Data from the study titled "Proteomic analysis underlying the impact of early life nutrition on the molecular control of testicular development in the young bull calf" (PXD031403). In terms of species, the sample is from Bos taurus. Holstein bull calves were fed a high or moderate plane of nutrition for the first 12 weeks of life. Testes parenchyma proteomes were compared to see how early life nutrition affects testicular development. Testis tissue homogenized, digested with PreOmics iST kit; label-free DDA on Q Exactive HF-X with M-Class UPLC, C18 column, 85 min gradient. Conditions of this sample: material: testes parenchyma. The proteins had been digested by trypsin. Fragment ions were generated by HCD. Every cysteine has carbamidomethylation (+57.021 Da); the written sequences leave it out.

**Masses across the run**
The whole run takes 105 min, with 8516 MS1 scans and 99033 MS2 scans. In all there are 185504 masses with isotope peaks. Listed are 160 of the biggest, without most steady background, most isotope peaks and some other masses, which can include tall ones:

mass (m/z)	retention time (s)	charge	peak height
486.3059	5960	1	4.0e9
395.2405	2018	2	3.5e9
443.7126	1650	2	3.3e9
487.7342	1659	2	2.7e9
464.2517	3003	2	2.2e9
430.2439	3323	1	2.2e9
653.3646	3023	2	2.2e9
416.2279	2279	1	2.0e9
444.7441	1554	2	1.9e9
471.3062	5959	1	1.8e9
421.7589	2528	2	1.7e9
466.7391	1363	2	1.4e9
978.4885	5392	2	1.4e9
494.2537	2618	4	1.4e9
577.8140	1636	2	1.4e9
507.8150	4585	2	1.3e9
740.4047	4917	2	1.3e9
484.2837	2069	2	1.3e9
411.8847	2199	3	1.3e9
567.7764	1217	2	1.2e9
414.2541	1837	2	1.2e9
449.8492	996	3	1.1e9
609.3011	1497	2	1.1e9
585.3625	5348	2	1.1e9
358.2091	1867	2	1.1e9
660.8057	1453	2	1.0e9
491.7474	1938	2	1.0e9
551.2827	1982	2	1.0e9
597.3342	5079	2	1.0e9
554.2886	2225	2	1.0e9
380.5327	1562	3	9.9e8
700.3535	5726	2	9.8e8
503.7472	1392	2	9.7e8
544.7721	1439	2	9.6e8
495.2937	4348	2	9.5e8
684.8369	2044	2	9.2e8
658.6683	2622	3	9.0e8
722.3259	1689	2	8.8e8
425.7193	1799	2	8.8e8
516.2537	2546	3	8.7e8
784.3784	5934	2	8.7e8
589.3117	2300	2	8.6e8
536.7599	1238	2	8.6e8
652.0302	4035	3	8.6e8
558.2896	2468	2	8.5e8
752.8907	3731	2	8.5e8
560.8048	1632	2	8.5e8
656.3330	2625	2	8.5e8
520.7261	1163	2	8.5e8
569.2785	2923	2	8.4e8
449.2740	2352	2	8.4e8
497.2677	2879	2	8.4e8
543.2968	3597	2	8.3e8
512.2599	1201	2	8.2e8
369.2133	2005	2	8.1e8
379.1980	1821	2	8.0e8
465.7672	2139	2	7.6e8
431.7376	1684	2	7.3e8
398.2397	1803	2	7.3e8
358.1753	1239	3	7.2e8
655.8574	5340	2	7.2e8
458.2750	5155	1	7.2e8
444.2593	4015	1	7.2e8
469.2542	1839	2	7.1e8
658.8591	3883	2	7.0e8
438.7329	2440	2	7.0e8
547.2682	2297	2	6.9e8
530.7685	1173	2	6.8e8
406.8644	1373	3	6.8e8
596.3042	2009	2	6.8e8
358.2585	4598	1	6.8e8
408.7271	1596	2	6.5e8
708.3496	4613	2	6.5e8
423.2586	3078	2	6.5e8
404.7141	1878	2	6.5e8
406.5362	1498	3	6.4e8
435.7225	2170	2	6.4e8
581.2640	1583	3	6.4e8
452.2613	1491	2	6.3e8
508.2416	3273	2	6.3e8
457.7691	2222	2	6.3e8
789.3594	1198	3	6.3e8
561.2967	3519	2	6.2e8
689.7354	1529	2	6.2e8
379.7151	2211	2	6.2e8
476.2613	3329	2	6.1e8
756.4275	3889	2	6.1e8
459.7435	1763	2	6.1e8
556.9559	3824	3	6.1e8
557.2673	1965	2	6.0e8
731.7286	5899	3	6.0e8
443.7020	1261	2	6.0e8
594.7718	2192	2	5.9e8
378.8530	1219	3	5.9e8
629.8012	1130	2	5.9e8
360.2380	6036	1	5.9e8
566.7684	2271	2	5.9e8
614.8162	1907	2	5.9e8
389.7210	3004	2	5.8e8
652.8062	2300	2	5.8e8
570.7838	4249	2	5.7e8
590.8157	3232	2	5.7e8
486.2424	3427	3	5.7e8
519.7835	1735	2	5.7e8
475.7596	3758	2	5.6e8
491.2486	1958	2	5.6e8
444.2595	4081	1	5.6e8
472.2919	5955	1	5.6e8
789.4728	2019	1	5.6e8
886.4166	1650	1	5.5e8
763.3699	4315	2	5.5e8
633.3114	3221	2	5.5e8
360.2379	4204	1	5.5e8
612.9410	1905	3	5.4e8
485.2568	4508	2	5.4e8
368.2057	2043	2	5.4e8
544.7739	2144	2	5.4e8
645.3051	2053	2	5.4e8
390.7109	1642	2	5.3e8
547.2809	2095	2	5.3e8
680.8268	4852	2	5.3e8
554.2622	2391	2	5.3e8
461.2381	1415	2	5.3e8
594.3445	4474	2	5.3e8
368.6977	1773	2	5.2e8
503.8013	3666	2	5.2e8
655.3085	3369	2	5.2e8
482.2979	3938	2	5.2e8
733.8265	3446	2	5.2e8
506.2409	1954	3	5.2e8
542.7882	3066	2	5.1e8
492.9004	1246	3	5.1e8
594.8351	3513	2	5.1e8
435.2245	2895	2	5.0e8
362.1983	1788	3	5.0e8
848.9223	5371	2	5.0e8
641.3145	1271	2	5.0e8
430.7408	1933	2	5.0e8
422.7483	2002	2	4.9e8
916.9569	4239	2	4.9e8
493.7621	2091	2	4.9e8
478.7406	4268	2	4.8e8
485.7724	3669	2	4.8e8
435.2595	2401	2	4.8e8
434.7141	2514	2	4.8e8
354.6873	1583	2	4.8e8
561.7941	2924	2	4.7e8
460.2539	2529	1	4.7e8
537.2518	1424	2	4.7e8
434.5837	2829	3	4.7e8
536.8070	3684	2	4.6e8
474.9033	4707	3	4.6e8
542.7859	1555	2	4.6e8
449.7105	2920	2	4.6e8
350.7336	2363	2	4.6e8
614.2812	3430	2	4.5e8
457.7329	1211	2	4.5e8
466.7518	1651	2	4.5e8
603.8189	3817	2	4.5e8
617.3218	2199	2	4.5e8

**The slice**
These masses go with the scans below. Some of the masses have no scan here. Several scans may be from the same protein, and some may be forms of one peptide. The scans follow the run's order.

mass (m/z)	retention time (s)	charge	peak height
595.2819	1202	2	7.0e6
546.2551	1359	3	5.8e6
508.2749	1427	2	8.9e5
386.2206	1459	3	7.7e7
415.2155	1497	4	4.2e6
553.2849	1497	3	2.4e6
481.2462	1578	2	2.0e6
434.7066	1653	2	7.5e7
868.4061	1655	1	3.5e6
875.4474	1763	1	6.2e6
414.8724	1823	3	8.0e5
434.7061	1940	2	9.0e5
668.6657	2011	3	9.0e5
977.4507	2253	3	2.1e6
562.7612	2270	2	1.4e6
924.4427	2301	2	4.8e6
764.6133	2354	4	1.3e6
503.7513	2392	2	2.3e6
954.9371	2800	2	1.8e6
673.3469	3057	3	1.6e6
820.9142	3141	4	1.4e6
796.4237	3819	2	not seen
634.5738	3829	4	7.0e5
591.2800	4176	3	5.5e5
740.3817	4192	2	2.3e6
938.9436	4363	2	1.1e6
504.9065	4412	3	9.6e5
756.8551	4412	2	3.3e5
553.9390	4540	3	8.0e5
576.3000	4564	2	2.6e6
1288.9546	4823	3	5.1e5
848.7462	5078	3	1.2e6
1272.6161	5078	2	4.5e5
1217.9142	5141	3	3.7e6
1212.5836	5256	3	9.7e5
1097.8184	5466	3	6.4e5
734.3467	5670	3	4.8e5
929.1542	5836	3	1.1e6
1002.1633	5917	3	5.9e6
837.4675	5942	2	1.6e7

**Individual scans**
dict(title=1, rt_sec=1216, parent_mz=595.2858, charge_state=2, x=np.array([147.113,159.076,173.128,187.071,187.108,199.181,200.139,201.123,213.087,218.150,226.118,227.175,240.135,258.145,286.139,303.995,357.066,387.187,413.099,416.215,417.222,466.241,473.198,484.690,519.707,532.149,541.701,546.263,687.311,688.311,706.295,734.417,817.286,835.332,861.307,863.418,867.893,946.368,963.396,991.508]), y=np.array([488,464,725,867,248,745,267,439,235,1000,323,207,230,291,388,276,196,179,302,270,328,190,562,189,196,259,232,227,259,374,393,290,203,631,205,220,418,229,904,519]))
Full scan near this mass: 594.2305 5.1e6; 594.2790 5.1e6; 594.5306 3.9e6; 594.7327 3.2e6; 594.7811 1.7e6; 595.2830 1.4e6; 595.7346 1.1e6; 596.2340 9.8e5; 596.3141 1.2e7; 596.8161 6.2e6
Ions assigned: y3 +NQR 417.222, y4 +E 546.263, y5 +C 706.295, y6 +E 835.332, y7 +Q 963.396, b2 +LI 227.175, y7-17 946.368, y7-18^2+ 473.198, a2 199.181
Call: LIQECENQR [99%]
Source protein: 2'-5' oligoadenylate synthase (OAS1X, F1N009)

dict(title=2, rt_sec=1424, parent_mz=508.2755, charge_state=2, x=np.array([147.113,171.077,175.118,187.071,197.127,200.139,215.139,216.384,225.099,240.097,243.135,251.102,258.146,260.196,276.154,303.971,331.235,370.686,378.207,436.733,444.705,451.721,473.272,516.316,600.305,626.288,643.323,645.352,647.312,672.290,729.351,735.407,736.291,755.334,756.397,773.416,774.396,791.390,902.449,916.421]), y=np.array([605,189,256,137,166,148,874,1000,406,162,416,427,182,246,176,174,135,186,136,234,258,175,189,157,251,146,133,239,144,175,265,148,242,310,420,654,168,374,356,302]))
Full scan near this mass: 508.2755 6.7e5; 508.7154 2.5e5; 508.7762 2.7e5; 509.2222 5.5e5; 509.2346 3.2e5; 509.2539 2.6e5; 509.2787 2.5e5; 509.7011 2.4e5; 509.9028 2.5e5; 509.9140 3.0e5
Ions assigned: y1 +K 147.113, y2 +L 260.196, y3 +A 331.235, y5 +NA 516.316, y6 +E 645.352, y7 +Q 773.416, y8 +E 902.449, b2 +LE 243.135, y7-17 756.397, y7-18^2+ 378.207, a2 215.139
Call: LEQENAALK [99%]
Source protein: Golgin subfamily A member 1 (GOLGA1, E1BFF9)

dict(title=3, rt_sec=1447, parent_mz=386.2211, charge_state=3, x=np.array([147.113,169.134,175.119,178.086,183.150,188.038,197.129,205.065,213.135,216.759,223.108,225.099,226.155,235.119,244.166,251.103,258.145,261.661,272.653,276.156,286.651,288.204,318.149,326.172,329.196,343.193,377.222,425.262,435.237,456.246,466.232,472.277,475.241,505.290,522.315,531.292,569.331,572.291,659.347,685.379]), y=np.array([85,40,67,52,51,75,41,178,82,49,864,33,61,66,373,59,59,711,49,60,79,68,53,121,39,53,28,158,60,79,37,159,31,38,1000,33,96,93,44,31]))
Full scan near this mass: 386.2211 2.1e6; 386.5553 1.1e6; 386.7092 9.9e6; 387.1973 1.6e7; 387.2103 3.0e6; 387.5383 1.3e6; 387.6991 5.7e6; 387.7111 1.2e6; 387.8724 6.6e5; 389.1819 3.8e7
Ions assigned: y1 +K 147.113, y2 +E 276.156, y4 +PV 472.277, b4 435.237, b5 +H 572.291, b5^2+ 286.651, b6 +I 685.379, b6^2+ 343.193, y2-18 258.145, a2 183.150
Call: PLSHHIPVEK [80%]
Source protein: Mesencephalic astrocyte-derived neurotrophic factor (MANF, P80513), if the peptide is right

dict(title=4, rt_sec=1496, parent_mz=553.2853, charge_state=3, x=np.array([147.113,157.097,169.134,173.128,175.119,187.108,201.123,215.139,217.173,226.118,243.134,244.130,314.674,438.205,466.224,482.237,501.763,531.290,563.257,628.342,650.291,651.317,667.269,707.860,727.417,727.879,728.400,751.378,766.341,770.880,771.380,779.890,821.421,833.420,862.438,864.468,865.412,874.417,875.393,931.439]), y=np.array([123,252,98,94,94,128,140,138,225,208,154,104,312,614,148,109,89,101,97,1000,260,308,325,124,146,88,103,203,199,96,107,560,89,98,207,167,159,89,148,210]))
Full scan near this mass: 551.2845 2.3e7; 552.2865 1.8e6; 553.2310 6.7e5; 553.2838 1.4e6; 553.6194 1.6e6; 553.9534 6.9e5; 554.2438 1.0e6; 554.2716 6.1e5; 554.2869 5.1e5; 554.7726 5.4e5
Ions assigned: y1 +K 147.113, y6 531.290, y7 +P 628.342, y7^2+ 314.674, y8 +V 727.417, y9 +H 864.468, y13^2+ 651.317, y14^2+ +L 707.860, y15^2+ +S 751.378, y16^2+ +G 779.890, b2 +VG 157.097, b3 +S 244.130, b9 931.439, b9^2+ 466.224, y16-18^2+ 770.880, y16-17^2+ 771.380, b3-18 226.118, internal SL-28 173.128, internal SL 201.123, internal PGGGNV 482.237
Call: VGSLDNAHHVPGGGNVK [99%]
Source protein: Microtubule-associated protein (MAP2, F1MEW3)

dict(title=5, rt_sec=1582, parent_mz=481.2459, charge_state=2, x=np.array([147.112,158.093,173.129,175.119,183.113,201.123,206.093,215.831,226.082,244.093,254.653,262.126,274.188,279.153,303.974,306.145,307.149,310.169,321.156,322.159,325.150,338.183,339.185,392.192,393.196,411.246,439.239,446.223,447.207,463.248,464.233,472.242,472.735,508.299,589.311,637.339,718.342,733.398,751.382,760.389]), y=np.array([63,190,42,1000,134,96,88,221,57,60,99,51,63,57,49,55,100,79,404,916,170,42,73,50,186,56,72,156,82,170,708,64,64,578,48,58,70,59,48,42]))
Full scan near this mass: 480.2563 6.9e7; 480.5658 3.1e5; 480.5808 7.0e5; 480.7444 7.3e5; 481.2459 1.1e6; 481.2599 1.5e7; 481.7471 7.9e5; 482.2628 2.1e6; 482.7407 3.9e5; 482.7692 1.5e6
Ions assigned: y1 +R 175.119, y2 +V 274.188, y3 +H 411.246, y4 +P 508.299, y4^2+ 254.653, y5 +E 637.339, y6 +N 751.382, b3 +[Gln->pyro-Glu]-QVN 325.150, y1-17 158.093, y5-18^2+ 310.169, a2 183.113, prec-18^2+ 472.242, prec-17^2+ 472.735
Call: [Gln->pyro-Glu]-QVNEPHVR [99%]
Source protein: Collagen alpha-1(VI) chain (COL6A1, E1BI98)

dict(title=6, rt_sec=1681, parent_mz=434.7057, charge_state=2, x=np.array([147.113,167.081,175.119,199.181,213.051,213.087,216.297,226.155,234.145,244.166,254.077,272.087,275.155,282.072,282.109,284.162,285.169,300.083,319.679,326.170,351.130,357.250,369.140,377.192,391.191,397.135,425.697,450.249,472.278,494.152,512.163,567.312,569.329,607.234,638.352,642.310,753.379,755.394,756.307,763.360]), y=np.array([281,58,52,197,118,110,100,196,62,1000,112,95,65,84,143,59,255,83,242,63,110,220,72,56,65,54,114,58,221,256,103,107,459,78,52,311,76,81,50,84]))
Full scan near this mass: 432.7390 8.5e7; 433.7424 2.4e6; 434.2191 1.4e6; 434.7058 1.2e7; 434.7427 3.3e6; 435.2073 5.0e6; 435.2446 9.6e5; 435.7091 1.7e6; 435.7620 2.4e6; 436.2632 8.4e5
Ions assigned: y1 +K 147.113, y5 638.352, y5^2+ 319.679, y6 +D 753.379, y6^2+ 377.192, b2-18 213.051, prec-18^2+ 425.697
Call: DDQLSYK [85%]
Source protein: Mitochondrial calcium uptake family member 3 (MICU3, F1MHU1)

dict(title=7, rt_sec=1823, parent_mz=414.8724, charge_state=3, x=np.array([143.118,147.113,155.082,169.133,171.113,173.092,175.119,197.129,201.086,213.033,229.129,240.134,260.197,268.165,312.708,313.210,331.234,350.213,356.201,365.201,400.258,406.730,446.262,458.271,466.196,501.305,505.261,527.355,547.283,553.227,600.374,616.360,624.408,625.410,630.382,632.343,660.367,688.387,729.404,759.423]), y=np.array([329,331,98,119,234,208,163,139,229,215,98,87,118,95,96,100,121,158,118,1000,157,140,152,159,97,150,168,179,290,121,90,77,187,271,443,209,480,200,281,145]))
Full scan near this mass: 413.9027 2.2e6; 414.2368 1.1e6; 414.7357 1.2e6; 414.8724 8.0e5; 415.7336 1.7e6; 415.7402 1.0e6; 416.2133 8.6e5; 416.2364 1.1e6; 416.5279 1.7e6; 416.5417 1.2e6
Ions assigned: no ion series assigned
Call: none found

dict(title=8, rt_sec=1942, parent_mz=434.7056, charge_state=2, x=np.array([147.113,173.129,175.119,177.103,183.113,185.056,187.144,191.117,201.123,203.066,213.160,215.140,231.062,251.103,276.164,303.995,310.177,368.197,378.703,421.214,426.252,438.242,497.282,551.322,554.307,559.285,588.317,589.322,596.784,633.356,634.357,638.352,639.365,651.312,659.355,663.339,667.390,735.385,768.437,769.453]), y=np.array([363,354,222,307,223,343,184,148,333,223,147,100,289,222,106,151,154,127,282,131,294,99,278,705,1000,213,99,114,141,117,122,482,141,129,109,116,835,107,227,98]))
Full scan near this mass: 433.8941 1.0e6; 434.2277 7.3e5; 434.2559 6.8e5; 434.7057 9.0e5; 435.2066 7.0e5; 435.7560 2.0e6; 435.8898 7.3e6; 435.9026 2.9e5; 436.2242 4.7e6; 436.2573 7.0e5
Ions assigned: y1 +K 147.113, y2 +Y 310.177, y5 +QLS 638.352, b2 +DD 231.062, a2 203.066
Call: DDQLSYK [85%]
Source protein: Mitochondrial calcium uptake family member 3 (MICU3, F1MHU1)

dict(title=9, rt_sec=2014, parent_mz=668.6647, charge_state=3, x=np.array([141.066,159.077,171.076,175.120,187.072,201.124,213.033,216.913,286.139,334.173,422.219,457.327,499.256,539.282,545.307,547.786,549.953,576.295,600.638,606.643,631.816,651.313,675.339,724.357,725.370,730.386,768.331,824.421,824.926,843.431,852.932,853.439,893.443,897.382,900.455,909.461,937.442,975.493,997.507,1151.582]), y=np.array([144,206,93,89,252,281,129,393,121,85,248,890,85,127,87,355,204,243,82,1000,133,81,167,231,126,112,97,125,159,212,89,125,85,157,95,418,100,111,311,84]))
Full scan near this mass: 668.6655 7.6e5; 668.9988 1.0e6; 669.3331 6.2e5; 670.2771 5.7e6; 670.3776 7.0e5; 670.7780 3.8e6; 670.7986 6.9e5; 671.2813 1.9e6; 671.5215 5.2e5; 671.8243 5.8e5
Ions assigned: y1 +R 175.120, y6 675.339, y8 +PA 843.431, y8^2+ 422.219, y9 +G 900.455, y10 +P 997.507, y10^2+ 499.256, y11^2+ +P 547.786, y12 +G 1151.582, y12^2+ 576.295, y15^2+ +GIQ 725.370, y17^2+ +PT 824.421, y18^2+ +G 852.932, y19^2+ +P[Oxidation] 909.461, y19^3+ 606.643, b2 +GE 187.072, y13-17^2+ 631.816, a2 159.077, internal P[Oxidation]GPTGI 539.282, y17^2+ isotope 824.926, y18^2+ isotope 853.439
Call: GEP[Oxidation]GPTGIQGPPGPAGEEGKR [90%]
Source protein: Collagen alpha-1(I) chain (COL1A1, P02453)

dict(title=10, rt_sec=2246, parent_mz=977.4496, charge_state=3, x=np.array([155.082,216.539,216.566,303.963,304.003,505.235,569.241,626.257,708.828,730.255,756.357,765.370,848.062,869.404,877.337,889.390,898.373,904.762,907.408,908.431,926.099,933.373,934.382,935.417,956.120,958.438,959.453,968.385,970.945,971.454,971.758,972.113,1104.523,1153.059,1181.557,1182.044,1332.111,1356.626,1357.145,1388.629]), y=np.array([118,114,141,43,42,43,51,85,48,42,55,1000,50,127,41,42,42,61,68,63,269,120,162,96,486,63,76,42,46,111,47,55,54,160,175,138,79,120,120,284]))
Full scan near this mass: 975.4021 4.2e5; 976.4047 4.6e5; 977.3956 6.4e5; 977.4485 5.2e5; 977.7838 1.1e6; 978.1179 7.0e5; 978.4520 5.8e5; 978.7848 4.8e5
Ions assigned: y15^2+ 708.828, y20^2+ 935.417, y21^2+ +A 970.945, y24^2+ +PGL 1104.523, y25^2+ +P 1153.059, y26^2+ +G 1181.557, y29^2+ +GPM[Oxidation] 1332.111, y30^2+ +P[Oxidation] 1388.629, y30^3+ 926.099, y31^3+ +P 958.438, b2 +GP 155.082, b6 569.241, b7 +G 626.257, prec-64^3+ 956.120, prec-18^3+ 971.454, prec-17^3+ 971.758
Call: GPP[Oxidation]GPM[Oxidation]GPPGLAGPP[Oxidation]GESGREGAP[Oxidation]GAEGSP[Oxidation]GR [30%]
Source protein: Collagen alpha-1(I) chain (COL1A1, P02453), if the peptide is right

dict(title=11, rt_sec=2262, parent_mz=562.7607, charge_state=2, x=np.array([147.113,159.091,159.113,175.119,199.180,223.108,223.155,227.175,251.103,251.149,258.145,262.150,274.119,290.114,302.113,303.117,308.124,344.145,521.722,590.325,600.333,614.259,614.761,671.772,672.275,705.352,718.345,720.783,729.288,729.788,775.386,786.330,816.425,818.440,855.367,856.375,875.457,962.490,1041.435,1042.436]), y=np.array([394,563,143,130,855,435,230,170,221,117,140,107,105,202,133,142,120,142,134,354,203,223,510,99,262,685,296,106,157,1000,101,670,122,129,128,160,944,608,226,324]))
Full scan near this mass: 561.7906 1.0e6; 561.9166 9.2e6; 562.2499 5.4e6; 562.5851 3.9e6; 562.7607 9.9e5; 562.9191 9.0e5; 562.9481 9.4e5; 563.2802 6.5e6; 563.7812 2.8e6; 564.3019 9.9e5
Ions assigned: no ion series assigned
Call: none found
Several fragments fit a peptide of similar m/z: YSGLDSQLSR [z=2] - y1 175.119, b2 251.103, y2 262.150, b3 308.124, y5 590.325, y6 705.352, y7 818.440, y8 875.457, y9 962.490

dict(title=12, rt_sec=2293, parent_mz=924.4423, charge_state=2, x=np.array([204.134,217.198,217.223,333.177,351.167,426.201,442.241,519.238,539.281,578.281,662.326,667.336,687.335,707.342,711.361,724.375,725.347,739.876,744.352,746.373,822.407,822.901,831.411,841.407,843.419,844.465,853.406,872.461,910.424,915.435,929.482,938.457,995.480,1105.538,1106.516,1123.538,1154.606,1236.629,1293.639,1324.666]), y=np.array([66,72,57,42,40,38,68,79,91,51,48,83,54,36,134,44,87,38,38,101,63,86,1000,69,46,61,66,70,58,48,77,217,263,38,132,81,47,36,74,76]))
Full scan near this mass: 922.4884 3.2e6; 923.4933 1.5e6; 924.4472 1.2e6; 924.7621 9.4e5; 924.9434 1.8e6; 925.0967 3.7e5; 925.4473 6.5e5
Compared with scan 9, the neutral mass is about 156.10 Da lighter. Shifted by that mass: scan 9's y6 to 519.238 (y5 here), y8 to 687.335 (y7 here), y9 to 744.352 (y8 here), y10 to 841.407 (y9 here), y12 to 995.480 (y11 here).
Ions assigned: y2 +GK 204.134, y3 +E 333.177, y5 +GE 519.238, y7 +PA 687.335, y8 +G 744.352, y9 +P 841.407, y10 +P 938.457, y11 +G 995.480, y12 +Q 1123.538, y13 +I 1236.629, y14 +G 1293.639, y16^2+ +PT 746.373, y18^2+ +P[Oxidation]G 831.411, b8 725.347, b9 +Q 853.406, b10 +G 910.424, y12-18 1105.538, y12-17 1106.516, y18-18^2+ 822.407, y18-17^2+ 822.901, b8-18 707.342, prec-18^2+ 915.435, internal P[Oxidation]GPTG 426.201, internal P[Oxidation]GPTGI 539.281
Call: GEP[Oxidation]GPTGIQGPPGPAGEEGK [75%]
Source protein: Collagen alpha-1(I) chain (COL1A1, P02453), if the peptide is right

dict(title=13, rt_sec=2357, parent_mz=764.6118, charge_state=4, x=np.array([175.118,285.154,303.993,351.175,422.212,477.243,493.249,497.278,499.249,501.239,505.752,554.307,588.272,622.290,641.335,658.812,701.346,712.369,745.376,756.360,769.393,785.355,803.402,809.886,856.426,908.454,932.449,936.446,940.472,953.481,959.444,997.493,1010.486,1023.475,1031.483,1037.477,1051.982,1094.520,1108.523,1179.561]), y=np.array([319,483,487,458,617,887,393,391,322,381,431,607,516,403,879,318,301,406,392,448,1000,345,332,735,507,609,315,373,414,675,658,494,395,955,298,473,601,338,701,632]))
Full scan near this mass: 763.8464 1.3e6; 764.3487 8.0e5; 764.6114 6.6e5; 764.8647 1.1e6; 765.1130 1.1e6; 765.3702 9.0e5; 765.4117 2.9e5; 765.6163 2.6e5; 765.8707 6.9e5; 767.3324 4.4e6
Ions assigned: y1 +R 175.118, y5 497.278, y6 +G 554.307, y7 +S 641.335, y8 +A 712.369, y9 +G 769.393, y10 +S 856.426, y11 +P 953.481, y11^2+ 477.243, y12 +G 1010.486, y12^2+ 505.752, b9 940.472, b10 +G 997.493, b10^2+ 499.249, b13^3+ +PP[Oxidation]G 422.212, b17^2+ 809.886, b20^2+ +P[Oxidation]GE 959.444, b21^2+ +Q 1023.475, b22^2+ +G 1051.982, y11-17 936.446
Call: GHRGFSGLQGPP[Oxidation]GPP[Oxidation]GSP[Oxidation]GEQGPSGASGPAGPR [30%]
Source protein: Collagen alpha-1(I) chain (COL1A1, P02453), if the peptide is right

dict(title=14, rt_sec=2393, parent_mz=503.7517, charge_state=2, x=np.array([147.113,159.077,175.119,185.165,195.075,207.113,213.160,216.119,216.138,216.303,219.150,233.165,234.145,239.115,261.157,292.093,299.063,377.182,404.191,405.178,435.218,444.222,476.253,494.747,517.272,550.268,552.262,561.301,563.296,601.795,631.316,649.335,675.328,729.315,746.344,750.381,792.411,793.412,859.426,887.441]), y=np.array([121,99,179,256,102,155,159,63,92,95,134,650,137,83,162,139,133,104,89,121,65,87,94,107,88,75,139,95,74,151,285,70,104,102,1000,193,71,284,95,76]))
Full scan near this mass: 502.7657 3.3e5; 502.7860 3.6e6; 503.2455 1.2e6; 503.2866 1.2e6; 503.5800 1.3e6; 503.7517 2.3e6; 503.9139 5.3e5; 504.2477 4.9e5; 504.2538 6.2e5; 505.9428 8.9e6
Ions assigned: y1 +R 175.119, y3 +ND 404.191, y4 +L 517.272, y5 +N 631.316, y6 +D 746.344, y7 +I 859.426, b2 +FI 261.157, y6-17 729.315, a2 233.165, prec-18^2+ 494.747
Call: FIDNLNDR [99%]
Source protein: Collagen alpha-1(VI) chain (COL6A1, E1BI98)
Apparently also in the isolation window: ASFVDTHTVCGVSK [z=3] - y1 147.113, b2 159.077, y2 234.145, y5 550.268, y6 649.335, y7 750.381, y8 887.441

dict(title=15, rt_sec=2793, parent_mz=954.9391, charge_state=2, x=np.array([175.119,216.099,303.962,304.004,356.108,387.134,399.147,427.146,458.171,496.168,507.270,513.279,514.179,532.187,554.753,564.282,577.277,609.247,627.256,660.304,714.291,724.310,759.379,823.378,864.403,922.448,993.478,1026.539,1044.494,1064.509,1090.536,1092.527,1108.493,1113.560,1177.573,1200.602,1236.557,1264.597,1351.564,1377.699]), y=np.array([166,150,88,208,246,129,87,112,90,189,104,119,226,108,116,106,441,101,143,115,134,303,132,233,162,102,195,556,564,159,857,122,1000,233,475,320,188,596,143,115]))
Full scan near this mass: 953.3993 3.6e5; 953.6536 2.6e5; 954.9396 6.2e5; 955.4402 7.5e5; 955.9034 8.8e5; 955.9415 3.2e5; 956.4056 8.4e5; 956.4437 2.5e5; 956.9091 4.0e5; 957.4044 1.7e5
Ions assigned: y1 +R 175.119, y5 577.277, y6 +M[Oxidation] 724.310, y7 +V 823.378, y8 +V 922.448, y9 +A 993.478, y10 +P 1090.536, y11 +S 1177.573, y12 +S 1264.597, y13 +L 1377.699, b5 532.187, y5-64 513.279, y10-64 1026.539, y12-64 1200.602, y15-18^2+ 759.379, b3-18 356.108, b4-18 427.146, b5-18 514.179, b6-18 627.256, b7-18 714.291
Call: EEDASLSSPAVVM[Oxidation]PTM[Oxidation]GR [50%] / EEDASLSSPAVVM[Oxidation]P[Oxidation]TMGR [25%]
Source protein: Methylmalonate-semialdehyde/malonate-semialdehyde dehydrogenase [acylating], mitochondrial (ALDH6A1, Q07536), if the peptide is right

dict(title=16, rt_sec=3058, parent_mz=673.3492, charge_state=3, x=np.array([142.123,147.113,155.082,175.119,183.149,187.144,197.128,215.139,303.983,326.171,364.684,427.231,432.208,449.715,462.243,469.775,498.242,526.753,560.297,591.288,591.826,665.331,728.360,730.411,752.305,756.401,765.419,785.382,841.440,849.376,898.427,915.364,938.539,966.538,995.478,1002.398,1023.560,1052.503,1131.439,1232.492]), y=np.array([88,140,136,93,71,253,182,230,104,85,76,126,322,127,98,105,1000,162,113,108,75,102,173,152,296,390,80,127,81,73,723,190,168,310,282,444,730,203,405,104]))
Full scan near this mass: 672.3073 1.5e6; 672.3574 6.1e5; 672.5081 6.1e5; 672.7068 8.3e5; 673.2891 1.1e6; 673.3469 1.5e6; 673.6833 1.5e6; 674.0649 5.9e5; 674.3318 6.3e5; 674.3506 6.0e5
Ions assigned: y1 +K 147.113, y4 +P[Oxidation]GD 432.208, y8 728.360, y8^2+ 364.684, y9 +G 785.382, y10 +P[Oxidation] 898.427, y10^2+ 449.715, y11 +P 995.478, y11^2+ 498.242, y12 +G 1052.503, y12^2+ 526.753, b8 756.401, b9^2+ +P 427.231, b10 +I 966.538, b11 +G 1023.560, b19-18^2+ 841.440, a10 938.539, internal GP 155.082, internal LT-28 187.144, internal LT-18 197.128, internal LT 215.139
Call: DGVRGLTGPIGPP[Oxidation]GPAGAP[Oxidation]GDK [40%]
Source protein: Collagen alpha-1(I) chain (COL1A1, P02453), if the peptide is right

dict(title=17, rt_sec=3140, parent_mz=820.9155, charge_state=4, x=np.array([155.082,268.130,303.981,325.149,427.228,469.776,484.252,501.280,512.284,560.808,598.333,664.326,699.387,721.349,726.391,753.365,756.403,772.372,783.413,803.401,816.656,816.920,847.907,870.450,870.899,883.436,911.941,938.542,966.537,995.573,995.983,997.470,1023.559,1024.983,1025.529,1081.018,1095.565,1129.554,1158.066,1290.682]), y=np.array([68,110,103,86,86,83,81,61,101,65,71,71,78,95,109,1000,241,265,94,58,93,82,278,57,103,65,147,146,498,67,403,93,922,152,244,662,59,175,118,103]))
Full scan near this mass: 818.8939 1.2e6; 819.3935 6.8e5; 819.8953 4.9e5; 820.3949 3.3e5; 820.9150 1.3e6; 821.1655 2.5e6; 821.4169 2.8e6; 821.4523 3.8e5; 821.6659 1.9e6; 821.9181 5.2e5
Ions assigned: y5 501.280, y8 +PAG 726.391, y9 +G 783.413, y10 +S 870.450, y11^2+ +P 484.252, y13 +AG 1095.565, y19^2+ 847.907, y20^2+ +A 883.436, y21^2+ +G 911.941, y23^2+ +PA 995.983, y23^3+ 664.326, y25^2+ +P[Oxidation]G 1081.018, y26^2+ +P 1129.554, y26^3+ 753.365, y27^2+ +G 1158.066, y27^3+ 772.372, b6 598.333, b7 +T 699.387, b8 +G 756.403, b9^2+ +P 427.228, b10 +I 966.537, b11 +G 1023.559, b11^2+ 512.284, b12^2+ +P 560.808, b14 +P[Oxidation]G 1290.682, a10 938.542, prec-17^4+ 816.656, internal GP 155.082, internal GPP[Oxidation] 268.130, internal GPP[Oxidation]G 325.149
Call: DGVRGLTGPIGPP[Oxidation]GPAGAP[Oxidation]GDKGEAGPSGPAGPTGAR [40%]
Source protein: Collagen alpha-1(I) chain (COL1A1, P02453), if the peptide is right

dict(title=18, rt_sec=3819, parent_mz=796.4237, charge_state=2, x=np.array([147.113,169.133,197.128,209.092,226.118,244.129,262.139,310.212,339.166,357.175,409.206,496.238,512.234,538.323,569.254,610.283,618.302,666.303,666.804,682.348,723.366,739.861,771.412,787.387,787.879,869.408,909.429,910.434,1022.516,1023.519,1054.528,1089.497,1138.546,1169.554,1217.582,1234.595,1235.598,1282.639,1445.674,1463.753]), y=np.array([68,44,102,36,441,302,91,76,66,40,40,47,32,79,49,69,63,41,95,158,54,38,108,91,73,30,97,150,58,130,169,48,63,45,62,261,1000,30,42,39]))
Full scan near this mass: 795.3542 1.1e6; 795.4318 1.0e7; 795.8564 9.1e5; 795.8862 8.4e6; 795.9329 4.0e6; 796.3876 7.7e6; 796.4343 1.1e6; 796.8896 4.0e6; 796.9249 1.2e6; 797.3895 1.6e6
Ions assigned: y8 771.412, y11 +PAD 1054.528, y12 +D 1169.554, y13 +L 1282.639, b2 +PV 197.128, b3 +I 310.212, b5 +LD 538.323, y9-17 869.408, a2 169.133
Call: PVILDPADPTGNVAGR [85%]
Source protein: 2'-5' oligoadenylate synthase (OAS1X, F1N009)

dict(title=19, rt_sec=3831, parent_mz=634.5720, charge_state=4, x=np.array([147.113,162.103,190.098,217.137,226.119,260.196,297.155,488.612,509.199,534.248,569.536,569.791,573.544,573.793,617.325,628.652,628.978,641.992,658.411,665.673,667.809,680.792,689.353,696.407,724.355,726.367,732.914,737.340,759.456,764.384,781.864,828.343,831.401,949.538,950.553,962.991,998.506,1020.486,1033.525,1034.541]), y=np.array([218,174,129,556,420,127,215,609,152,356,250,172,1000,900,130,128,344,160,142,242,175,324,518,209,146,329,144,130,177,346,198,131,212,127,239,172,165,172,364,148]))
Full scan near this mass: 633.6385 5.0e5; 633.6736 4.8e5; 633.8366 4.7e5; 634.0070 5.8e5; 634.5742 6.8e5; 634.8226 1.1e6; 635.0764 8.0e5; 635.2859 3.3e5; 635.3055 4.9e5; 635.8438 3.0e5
Ions assigned: y1 +K 147.113, y21^2+ 1033.525, y21^3+ 689.353
Call: ETPAATEAPSSTPKAQAPAAPADEVK [30%] / MLPQAATEDDIRGQLQSHGIQAR [30%]

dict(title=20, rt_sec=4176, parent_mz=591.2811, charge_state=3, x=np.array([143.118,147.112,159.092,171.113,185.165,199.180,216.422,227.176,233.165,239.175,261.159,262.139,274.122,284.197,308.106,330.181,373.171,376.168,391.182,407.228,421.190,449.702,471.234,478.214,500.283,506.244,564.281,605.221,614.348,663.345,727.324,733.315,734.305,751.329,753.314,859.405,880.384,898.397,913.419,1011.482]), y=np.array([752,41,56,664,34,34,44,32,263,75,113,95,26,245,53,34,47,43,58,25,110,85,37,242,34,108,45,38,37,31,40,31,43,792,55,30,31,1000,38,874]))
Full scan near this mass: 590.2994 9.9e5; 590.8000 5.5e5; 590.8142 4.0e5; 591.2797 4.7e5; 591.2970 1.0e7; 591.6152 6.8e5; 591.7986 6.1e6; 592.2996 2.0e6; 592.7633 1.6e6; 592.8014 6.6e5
Ions assigned: y4 564.281, y6 +WY 913.419, b2 +VA 171.113, b4 +HY 471.234, b7 +PYQ 859.405, y4-64 500.283, y5-64 663.345, a2 143.118, imm W 159.092
Call: VAHYPYQWYLM[Oxidation]ER [90%]
Source protein: NADH dehydrogenase [ubiquinone] 1 alpha subcomplex subunit 1 (NDUFA1, Q02377)
Apparently also in the isolation window: AVLFCLSEDK [z=2] - y1 147.112, y2 262.139, b3 284.197, y3 391.182, y4 478.214, y6 751.329, y7 898.397, y8 1011.482

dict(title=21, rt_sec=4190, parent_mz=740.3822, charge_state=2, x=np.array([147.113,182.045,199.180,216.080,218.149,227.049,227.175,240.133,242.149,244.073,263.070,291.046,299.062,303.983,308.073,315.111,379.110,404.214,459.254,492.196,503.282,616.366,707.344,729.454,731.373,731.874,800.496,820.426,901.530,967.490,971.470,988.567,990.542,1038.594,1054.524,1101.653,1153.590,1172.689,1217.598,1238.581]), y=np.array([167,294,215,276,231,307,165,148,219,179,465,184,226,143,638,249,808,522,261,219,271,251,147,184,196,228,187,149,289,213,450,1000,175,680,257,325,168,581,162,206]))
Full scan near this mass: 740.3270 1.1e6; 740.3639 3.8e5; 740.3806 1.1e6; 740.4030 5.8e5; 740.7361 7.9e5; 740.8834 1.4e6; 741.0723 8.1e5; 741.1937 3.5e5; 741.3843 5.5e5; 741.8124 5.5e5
Ions assigned: y1 +K 147.113, y2 +A 218.149, y4 +GE 404.214, y5 +V 503.282, y6 +L 616.366, y7 +I 729.454, y9 +TA 901.530, y10 +S 988.567, y11 +L 1101.653, y12 +A 1172.689, b2 +CM[Oxidation] 308.073, b3 +A 379.110, b4 +L 492.196, b2-64 244.073, b3-64 315.111, prec-18^2+ 731.373, prec-17^2+ 731.874, internal IL-28 199.180, internal IL 227.175
Call: CM[Oxidation]ALSTAILVGEAK [99%]
Source protein: Methylmalonate-semialdehyde/malonate-semialdehyde dehydrogenase [acylating], mitochondrial (ALDH6A1, Q07536)

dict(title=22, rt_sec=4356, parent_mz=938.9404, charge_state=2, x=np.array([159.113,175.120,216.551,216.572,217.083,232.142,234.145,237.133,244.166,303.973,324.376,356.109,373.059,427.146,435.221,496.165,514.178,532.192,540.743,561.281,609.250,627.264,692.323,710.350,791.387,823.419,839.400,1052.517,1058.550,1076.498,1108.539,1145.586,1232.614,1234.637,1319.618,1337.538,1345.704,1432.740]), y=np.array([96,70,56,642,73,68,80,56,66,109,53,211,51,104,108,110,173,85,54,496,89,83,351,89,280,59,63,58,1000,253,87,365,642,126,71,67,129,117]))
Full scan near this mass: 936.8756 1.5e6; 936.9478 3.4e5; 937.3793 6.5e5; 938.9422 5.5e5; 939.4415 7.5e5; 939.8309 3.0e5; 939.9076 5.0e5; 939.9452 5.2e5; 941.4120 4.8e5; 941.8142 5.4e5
Ions assigned: y1 +R 175.120, y2 +G 232.142, y5 +PTM 561.281, y6 +M 692.323, y7 +V 791.387, y10 +PAV 1058.550, y11 +S 1145.586, y12 +S 1232.614, y13 +L 1345.704, y14 +S 1432.740, b5 532.192, b3-18 356.109, b4-18 427.146, b5-18 514.178, b6-18 627.264
Call: EEDASLSSPAVVMPTMGR [99%]
Source protein: Methylmalonate-semialdehyde/malonate-semialdehyde dehydrogenase [acylating], mitochondrial (ALDH6A1, Q07536)

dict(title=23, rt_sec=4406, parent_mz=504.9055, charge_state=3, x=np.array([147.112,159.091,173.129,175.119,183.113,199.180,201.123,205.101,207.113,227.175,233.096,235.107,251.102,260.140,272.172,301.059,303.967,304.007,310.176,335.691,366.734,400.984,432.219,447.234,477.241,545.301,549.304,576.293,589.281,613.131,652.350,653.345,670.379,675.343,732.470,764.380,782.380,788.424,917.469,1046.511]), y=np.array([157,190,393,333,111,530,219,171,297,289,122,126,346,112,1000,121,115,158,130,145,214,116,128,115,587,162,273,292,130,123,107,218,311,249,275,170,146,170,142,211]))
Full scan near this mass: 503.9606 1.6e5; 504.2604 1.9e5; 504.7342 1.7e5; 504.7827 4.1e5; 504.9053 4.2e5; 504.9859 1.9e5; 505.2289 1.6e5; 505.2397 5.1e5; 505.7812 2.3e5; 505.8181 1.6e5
Ions assigned: y1 +K 147.112, y2 +Y 310.176, y3 +H 447.234, y5 +VE 675.343, y6 +L 788.424, y7 +E 917.469, y8 +E 1046.511, y9^2+ +M 589.281, b2 +FS 235.107, a2 207.113
Call: FSTMEELVEHYK [99%]
Source protein: Cytoplasmic protein (NCK1, Q1LZB2)

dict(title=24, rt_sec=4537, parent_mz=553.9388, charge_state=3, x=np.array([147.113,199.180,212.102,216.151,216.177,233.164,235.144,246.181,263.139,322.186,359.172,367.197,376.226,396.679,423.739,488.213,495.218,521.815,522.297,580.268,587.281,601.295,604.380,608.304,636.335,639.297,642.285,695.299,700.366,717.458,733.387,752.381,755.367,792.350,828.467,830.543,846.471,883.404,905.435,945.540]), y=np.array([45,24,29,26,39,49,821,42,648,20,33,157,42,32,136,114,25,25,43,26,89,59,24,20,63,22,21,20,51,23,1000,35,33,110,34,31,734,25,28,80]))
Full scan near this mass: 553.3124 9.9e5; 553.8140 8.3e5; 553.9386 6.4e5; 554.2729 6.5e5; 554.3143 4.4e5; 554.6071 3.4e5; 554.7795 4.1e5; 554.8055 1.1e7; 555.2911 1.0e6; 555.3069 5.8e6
Ions assigned: y2 +FR 322.186, y4 +EE 580.268, y5 +D 695.299, y6 +P 792.350, y6^2+ 396.679, y7 +L 905.435, b5 642.285, b6 +L 755.367, a2 233.164
Call: FIEDHLLPDEEFR [90%]
Source protein: a variant or close relative of 2'-5' oligoadenylate synthase (OAS1X, F1N009)
Apparently also in the isolation window: YVLPNFEVK [z=2] - y1 147.113, y2 246.181, b2 263.139, y5 636.335, y6 733.387, y7 846.471, y8 945.540

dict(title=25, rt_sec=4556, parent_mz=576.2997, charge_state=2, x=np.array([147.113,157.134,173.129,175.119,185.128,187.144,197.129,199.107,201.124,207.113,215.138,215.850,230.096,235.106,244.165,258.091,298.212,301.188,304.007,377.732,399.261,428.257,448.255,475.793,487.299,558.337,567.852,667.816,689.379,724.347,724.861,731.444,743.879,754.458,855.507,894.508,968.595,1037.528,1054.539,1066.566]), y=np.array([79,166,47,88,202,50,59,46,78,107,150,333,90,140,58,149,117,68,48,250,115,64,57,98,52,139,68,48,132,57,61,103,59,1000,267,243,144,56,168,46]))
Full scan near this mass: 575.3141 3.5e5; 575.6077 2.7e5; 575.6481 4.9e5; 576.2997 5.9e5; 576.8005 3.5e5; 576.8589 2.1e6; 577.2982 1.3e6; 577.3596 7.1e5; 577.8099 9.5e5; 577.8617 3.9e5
Ions assigned: y1 +K 147.113, y2 +P 244.165, y3 +G 301.188, y4 +F 448.255, y7 +GIL 731.444, y8 +Y 894.508, y9 +C 1054.539, b2 +PC 258.091, a2 230.096
Call: PCYGILFGPK [99%]
Source protein: Cysteine-rich protein 2 (CRIP2, Q0VFX8)

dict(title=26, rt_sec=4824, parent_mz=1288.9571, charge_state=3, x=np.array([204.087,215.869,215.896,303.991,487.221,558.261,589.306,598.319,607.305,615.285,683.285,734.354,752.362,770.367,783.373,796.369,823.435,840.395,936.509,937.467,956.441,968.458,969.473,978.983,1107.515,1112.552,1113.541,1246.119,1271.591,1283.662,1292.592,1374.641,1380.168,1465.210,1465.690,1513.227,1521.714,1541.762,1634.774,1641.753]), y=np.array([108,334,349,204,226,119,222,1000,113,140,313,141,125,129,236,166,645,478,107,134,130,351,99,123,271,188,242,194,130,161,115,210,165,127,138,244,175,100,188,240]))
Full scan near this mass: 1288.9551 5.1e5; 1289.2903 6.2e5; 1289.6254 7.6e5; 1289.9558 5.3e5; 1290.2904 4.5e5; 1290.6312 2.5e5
Ions assigned: y5 598.319, y7 +PQ 823.435, y8 +L 936.509, y18^2+ 978.983, y21^2+ +PP[Oxidation]G 1112.552, y24^2+ +P[Oxidation]PG 1246.119, y30^2+ 1513.227, y31^2+ +G 1541.762, b5 487.221, b6 +A 558.261, b7 +G 615.285, b9 +PA 783.373, b10 +G 840.395, b13 +PP[Oxidation]G 1107.515, b16 +P[Oxidation]PG 1374.641, b19 +P[Oxidation]PG 1641.753, b33^2+ 1521.714
Call: GRTGDAGPAGPP[Oxidation]GP[Oxidation]PGP[Oxidation]PGPP[Oxidation]GPPSGGYDLSFLPQPPQEK [10%] / GRTGDAGPAGPP[Oxidation]GPP[Oxidation]GP[Oxidation]PGP[Oxidation]PGPPSGGYDLSFLPQPPQEK [10%] / GRTGDAGPAGPP[Oxidation]GP[Oxidation]PGPP[Oxidation]GP[Oxidation]PGPPSGGYDLSFLPQPPQEK [10%]
Source protein: Collagen alpha-1(I) chain (COL1A1, P02453), if the peptide is right

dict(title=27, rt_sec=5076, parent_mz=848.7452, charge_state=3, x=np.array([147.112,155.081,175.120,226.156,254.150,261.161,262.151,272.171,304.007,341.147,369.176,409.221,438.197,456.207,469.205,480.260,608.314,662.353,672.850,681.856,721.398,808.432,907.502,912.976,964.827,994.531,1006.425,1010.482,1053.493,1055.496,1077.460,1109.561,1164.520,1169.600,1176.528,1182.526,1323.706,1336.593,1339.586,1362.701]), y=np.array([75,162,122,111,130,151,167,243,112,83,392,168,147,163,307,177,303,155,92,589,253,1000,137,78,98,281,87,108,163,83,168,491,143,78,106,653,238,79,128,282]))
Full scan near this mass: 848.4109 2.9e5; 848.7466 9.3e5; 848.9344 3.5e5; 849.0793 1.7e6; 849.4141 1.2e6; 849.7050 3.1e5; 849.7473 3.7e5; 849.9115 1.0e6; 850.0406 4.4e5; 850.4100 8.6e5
Ions assigned: y1 +R 175.120, y2 +S 262.151, y3 +F 409.221, y4 +A 480.260, y5 +Q 608.314, y6 +L 721.398, y7 +S 808.432, y8 +V 907.502, y9 +S 994.531, y10 +D 1109.561, y13 +PGV 1362.701, y13^2+ 681.856, b4 341.147, b6 +GA 469.205, b12 1053.493, b13 +E 1182.526, b15 +PG 1336.593, y13-18^2+ 672.850, b13-18 1164.520, internal GP 155.081, internal PGV 254.150, internal PGVD 369.176, internal PGVDS 456.207
Call: GDPAGAGPETSLEPGVDSVSLQAFSR [99%]
Source protein: RNA-binding protein 10 (RBM10, A0A3Q1NN09)

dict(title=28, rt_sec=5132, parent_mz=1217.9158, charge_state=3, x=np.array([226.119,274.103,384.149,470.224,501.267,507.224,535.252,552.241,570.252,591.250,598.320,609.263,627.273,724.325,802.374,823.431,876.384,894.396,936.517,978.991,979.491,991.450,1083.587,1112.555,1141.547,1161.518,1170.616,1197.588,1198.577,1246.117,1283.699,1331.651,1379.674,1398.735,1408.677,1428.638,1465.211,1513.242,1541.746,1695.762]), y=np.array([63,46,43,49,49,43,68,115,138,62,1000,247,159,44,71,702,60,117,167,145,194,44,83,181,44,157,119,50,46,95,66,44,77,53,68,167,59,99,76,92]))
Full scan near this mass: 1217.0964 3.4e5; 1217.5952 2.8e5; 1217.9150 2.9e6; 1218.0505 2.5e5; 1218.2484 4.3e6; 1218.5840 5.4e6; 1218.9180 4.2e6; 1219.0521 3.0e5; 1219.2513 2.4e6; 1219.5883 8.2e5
Ions assigned: y4 501.267, y5 +P 598.320, y7 +PQ 823.431, y8 +L 936.517, y9 +F 1083.587, y10 +S 1170.616, y11 +L 1283.699, y12 +D 1398.735, y18^2+ 978.991, y21^2+ +PP[Oxidation]G 1112.555, y23^2+ +P[Oxidation]G 1197.588, y24^2+ +P 1246.117, y27^2+ +PP[Oxidation]G 1379.674, y30^2+ +PP[Oxidation]G 1513.242, y31^2+ +G 1541.746, b3 +TGD 274.103, b7 570.252, b8 +G 627.273, b9 +P 724.325, b11 +P[Oxidation]G 894.396, b12 +P 991.450, b14 +P[Oxidation]G 1161.518, b17 +PP[Oxidation]G 1428.638, b20 +PP[Oxidation]G 1695.762, b5-18 384.149, b7-18 552.241, b8-18 609.263, b11-18 876.384, internal PQ 226.119, internal PP[Oxidation]GPP[Oxidation]G 535.252, y18^2+ isotope 979.491
Call: TGDAGPAGPP[Oxidation]GPP[Oxidation]GPP[Oxidation]GPP[Oxidation]GPPSGGYDLSFLPQPPQEK [35%]
Source protein: Collagen alpha-1(I) chain (COL1A1, P02453), if the peptide is right

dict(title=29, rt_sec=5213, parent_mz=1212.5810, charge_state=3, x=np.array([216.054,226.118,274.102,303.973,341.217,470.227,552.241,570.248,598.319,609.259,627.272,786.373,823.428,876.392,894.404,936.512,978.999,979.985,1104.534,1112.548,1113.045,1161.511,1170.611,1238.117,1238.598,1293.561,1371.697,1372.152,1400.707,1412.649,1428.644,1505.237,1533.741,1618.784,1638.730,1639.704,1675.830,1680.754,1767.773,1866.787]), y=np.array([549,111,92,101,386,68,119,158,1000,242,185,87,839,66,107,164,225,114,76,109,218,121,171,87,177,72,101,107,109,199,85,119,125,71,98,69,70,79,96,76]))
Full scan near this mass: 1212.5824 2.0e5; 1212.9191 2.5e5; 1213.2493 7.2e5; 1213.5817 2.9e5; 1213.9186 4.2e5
Ions assigned: y5 598.319, y7 +PQ 823.428, y8 +L 936.512, y10 +SF 1170.611, y14 1618.784, y15 +G 1675.830, y18^2+ +PPS 978.999, y21^2+ +PP[Oxidation]G 1112.548, y24^2+ +PPG 1238.117, y30^2+ 1505.237, y31^2+ +G 1533.741, b3 +TGD 274.102, b7 570.248, b8 +G 627.272, b11 +PP[Oxidation]G 894.404, b14 +P[Oxidation]PG 1161.511, b17 +PPG 1412.649, b7-18 552.241, b8-18 609.259, b11-18 876.392, internal PQ 226.118, y21^2+ isotope 1113.045
Call: TGDAGPAGPP[Oxidation]GP[Oxidation]PGPPGPP[Oxidation]GPPSGGYDLSFLPQPPQEK [15%] / TGDAGPAGPP[Oxidation]GPP[Oxidation]GPPGP[Oxidation]PGPPSGGYDLSFLPQPPQEK [15%]
Source protein: Collagen alpha-1(I) chain (COL1A1, P02453), if the peptide is right

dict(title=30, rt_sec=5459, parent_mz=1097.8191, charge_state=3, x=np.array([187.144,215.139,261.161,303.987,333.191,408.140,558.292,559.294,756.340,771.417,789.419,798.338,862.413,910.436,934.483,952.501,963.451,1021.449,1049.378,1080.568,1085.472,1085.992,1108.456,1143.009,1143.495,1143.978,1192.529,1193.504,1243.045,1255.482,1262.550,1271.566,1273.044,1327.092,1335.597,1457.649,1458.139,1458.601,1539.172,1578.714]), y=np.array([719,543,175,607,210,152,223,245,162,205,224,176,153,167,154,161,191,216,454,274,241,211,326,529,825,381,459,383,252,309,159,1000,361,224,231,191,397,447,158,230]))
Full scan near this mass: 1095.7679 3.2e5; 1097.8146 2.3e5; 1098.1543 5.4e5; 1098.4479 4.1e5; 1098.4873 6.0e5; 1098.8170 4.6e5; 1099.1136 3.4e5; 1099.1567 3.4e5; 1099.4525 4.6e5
Ions assigned: y6 910.436, y11^2+ 756.340, y13^2+ +VL 862.413, y15^2+ +SD 963.451, y17^2+ +ED 1085.472, y18^2+ +D 1143.009, y19^2+ +V 1192.529, y20^2+ +T 1243.045, y21^2+ +G 1271.566, y22^2+ +Q 1335.597, y24^2+ +DE 1457.649, y25^2+ +Y 1539.172, b2 +TL 215.139, y21-18^2+ 1262.550, y22-17^2+ 1327.092, a2 187.144, internal YDE 408.140, y24^2+ isotope 1458.139
Call: TLYDEQGTVDEDSDVLSQDRDWEAYWR [90%]
Source protein: DnaJ homolog subfamily C member 9 (DNAJC9, A0A3Q1NAY5)

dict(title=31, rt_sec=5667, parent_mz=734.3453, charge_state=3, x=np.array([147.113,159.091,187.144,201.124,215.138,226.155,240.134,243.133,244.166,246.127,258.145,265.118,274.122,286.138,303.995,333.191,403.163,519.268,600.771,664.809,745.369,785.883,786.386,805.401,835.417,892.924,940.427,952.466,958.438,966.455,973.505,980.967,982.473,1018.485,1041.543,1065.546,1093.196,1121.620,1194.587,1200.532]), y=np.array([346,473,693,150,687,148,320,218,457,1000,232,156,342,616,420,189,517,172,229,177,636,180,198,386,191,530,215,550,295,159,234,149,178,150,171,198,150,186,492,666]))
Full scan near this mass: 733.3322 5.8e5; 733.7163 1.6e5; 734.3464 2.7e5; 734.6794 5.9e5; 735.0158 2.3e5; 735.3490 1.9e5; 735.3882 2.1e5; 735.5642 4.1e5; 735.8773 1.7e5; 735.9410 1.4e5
Ions assigned: y1 +K 147.113, y2 +W 333.191, y3 +W 519.268, y5 +PE 745.369, y9 1200.532, y9^2+ 600.771, y10^2+ +K 664.809, y12^2+ +IE 785.883, y13^2+ +V 835.417, y14^2+ +D 892.924, y15^2+ +M 958.438, b3 +GDI 286.138, a3 258.145, imm W 159.091, y12^2+ isotope 786.386
Call: GDIMDVIEKPENDPEWWK [99%]
Source protein: Cytoplasmic protein (NCK1, Q1LZB2)
Apparently also in the isolation window: CLELFTELAEDK [z=2] - b2 274.122, b3 403.163, y8 952.466, y9 1065.546, y10 1194.587

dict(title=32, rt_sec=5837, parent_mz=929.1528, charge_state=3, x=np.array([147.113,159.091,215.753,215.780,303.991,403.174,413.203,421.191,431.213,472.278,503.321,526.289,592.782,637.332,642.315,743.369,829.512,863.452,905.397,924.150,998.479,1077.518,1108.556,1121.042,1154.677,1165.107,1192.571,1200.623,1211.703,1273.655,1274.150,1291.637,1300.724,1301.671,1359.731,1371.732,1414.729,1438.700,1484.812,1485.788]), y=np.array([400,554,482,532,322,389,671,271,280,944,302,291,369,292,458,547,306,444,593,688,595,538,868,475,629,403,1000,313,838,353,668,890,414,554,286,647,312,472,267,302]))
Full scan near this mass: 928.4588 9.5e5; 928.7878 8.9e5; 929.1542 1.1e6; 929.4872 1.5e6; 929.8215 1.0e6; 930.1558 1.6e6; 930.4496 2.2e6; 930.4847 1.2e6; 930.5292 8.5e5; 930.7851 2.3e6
Ions assigned: y1 +K 147.113, y5 503.321, y8 +QVV 829.512, y11 +PDI 1154.677, y12 +G 1211.703, y13 +C 1371.732, y14 +L 1484.812, b8 905.397, b13 1414.729, b11-18^2+ 592.782, b12-18^2+ 642.315
Call: SDTQRDTTPLSVLCGPDIQVVSVGIK [90%]
Source protein: Collagen alpha-1(VI) chain (COL6A1, E1BI98)

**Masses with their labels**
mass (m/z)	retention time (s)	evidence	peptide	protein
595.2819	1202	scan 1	LIQECENQR	OAS1X
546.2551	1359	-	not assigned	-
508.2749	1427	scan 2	LEQENAALK	GOLGA1
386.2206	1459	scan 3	PLSHHIPVEK (uncertain)	MANF, if the peptide is right
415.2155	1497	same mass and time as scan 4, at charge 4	VGSLDNAHHVPGGGNVK	MAP2
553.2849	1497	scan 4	VGSLDNAHHVPGGGNVK	MAP2
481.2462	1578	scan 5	[Gln->pyro-Glu]-QVNEPHVR	COL6A1
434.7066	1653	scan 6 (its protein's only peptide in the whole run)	DDQLSYK	MICU3 (rests on one peptide)
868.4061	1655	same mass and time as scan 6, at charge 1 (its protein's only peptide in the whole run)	DDQLSYK	MICU3 (rests on one peptide)
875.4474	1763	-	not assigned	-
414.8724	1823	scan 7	not assigned	-
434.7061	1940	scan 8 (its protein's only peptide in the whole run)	DDQLSYK	MICU3 (rests on one peptide)
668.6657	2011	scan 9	GEP[Oxidation]GPTGIQGPPGPAGEEGKR	COL1A1
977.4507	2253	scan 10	GPP[Oxidation]GPM[Oxidation]GPPGLAGPP[Oxidation]GESGREGAP[Oxidation]GAEGSP[Oxidation]GR (only a guess)	COL1A1, if the peptide is right
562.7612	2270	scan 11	not assigned	-
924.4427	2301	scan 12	GEP[Oxidation]GPTGIQGPPGPAGEEGK (uncertain)	COL1A1, if the peptide is right
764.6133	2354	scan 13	GHRGFSGLQGPP[Oxidation]GPP[Oxidation]GSP[Oxidation]GEQGPSGASGPAGPR (only a guess)	COL1A1, if the peptide is right
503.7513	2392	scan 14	FIDNLNDR	COL6A1
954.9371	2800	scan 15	EEDASLSSPAVVM[Oxidation]PTM[Oxidation]GR (uncertain)	ALDH6A1, if the peptide is right
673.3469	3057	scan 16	DGVRGLTGPIGPP[Oxidation]GPAGAP[Oxidation]GDK (only a guess)	COL1A1, if the peptide is right
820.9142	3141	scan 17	DGVRGLTGPIGPP[Oxidation]GPAGAP[Oxidation]GDKGEAGPSGPAGPTGAR (only a guess)	COL1A1, if the peptide is right
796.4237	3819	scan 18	PVILDPADPTGNVAGR	OAS1X
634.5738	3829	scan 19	ETPAATEAPSSTPKAQAPAAPADEVK (only a guess)	-
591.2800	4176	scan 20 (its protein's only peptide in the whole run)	VAHYPYQWYLM[Oxidation]ER	NDUFA1 (rests on one peptide)
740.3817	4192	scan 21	CM[Oxidation]ALSTAILVGEAK	ALDH6A1
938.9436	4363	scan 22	EEDASLSSPAVVMPTMGR	ALDH6A1
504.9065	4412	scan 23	FSTMEELVEHYK	NCK1
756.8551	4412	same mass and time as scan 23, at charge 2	FSTMEELVEHYK	NCK1
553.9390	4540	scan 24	FIEDHLLPDEEFR	a variant or close relative of OAS1X
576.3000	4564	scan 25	PCYGILFGPK	CRIP2
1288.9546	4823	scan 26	GRTGDAGPAGPP[Oxidation]GP[Oxidation]PGP[Oxidation]PGPP[Oxidation]GPPSGGYDLSFLPQPPQEK (only a guess)	COL1A1, if the peptide is right
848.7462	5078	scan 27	GDPAGAGPETSLEPGVDSVSLQAFSR	RBM10
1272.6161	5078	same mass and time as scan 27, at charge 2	GDPAGAGPETSLEPGVDSVSLQAFSR	RBM10
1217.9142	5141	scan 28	TGDAGPAGPP[Oxidation]GPP[Oxidation]GPP[Oxidation]GPP[Oxidation]GPPSGGYDLSFLPQPPQEK (only a guess)	COL1A1, if the peptide is right
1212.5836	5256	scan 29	TGDAGPAGPP[Oxidation]GP[Oxidation]PGPPGPP[Oxidation]GPPSGGYDLSFLPQPPQEK (only a guess)	COL1A1, if the peptide is right
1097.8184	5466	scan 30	TLYDEQGTVDEDSDVLSQDRDWEAYWR	DNAJC9
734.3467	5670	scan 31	GDIMDVIEKPENDPEWWK	NCK1
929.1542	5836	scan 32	SDTQRDTTPLSVLCGPDIQVVSVGIK	COL6A1
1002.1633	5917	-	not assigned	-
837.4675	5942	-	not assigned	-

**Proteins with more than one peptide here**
- Scans 1, 18 and 24: 3 peptides of 2'-5' oligoadenylate synthase (OAS1X, F1N009) or of its close relatives.
- Scans 5, 14 and 32: 3 peptides of Collagen alpha-1(VI) chain (COL6A1, E1BI98). These scans cover residues 69-76, 732-757 and 976-983 of its 1027 residues.
- Scans 21 and 22: 2 peptides of Methylmalonate-semialdehyde/malonate-semialdehyde dehydrogenase [acylating], mitochondrial (ALDH6A1, Q07536). These scans cover residues 319-332 and 520-537 of its 537 residues. Scan 15 may belong here too.
- Scans 23 and 31: 2 peptides of Cytoplasmic protein (NCK1, Q1LZB2). These scans cover residues 214-231 and 346-357 of its 377 residues.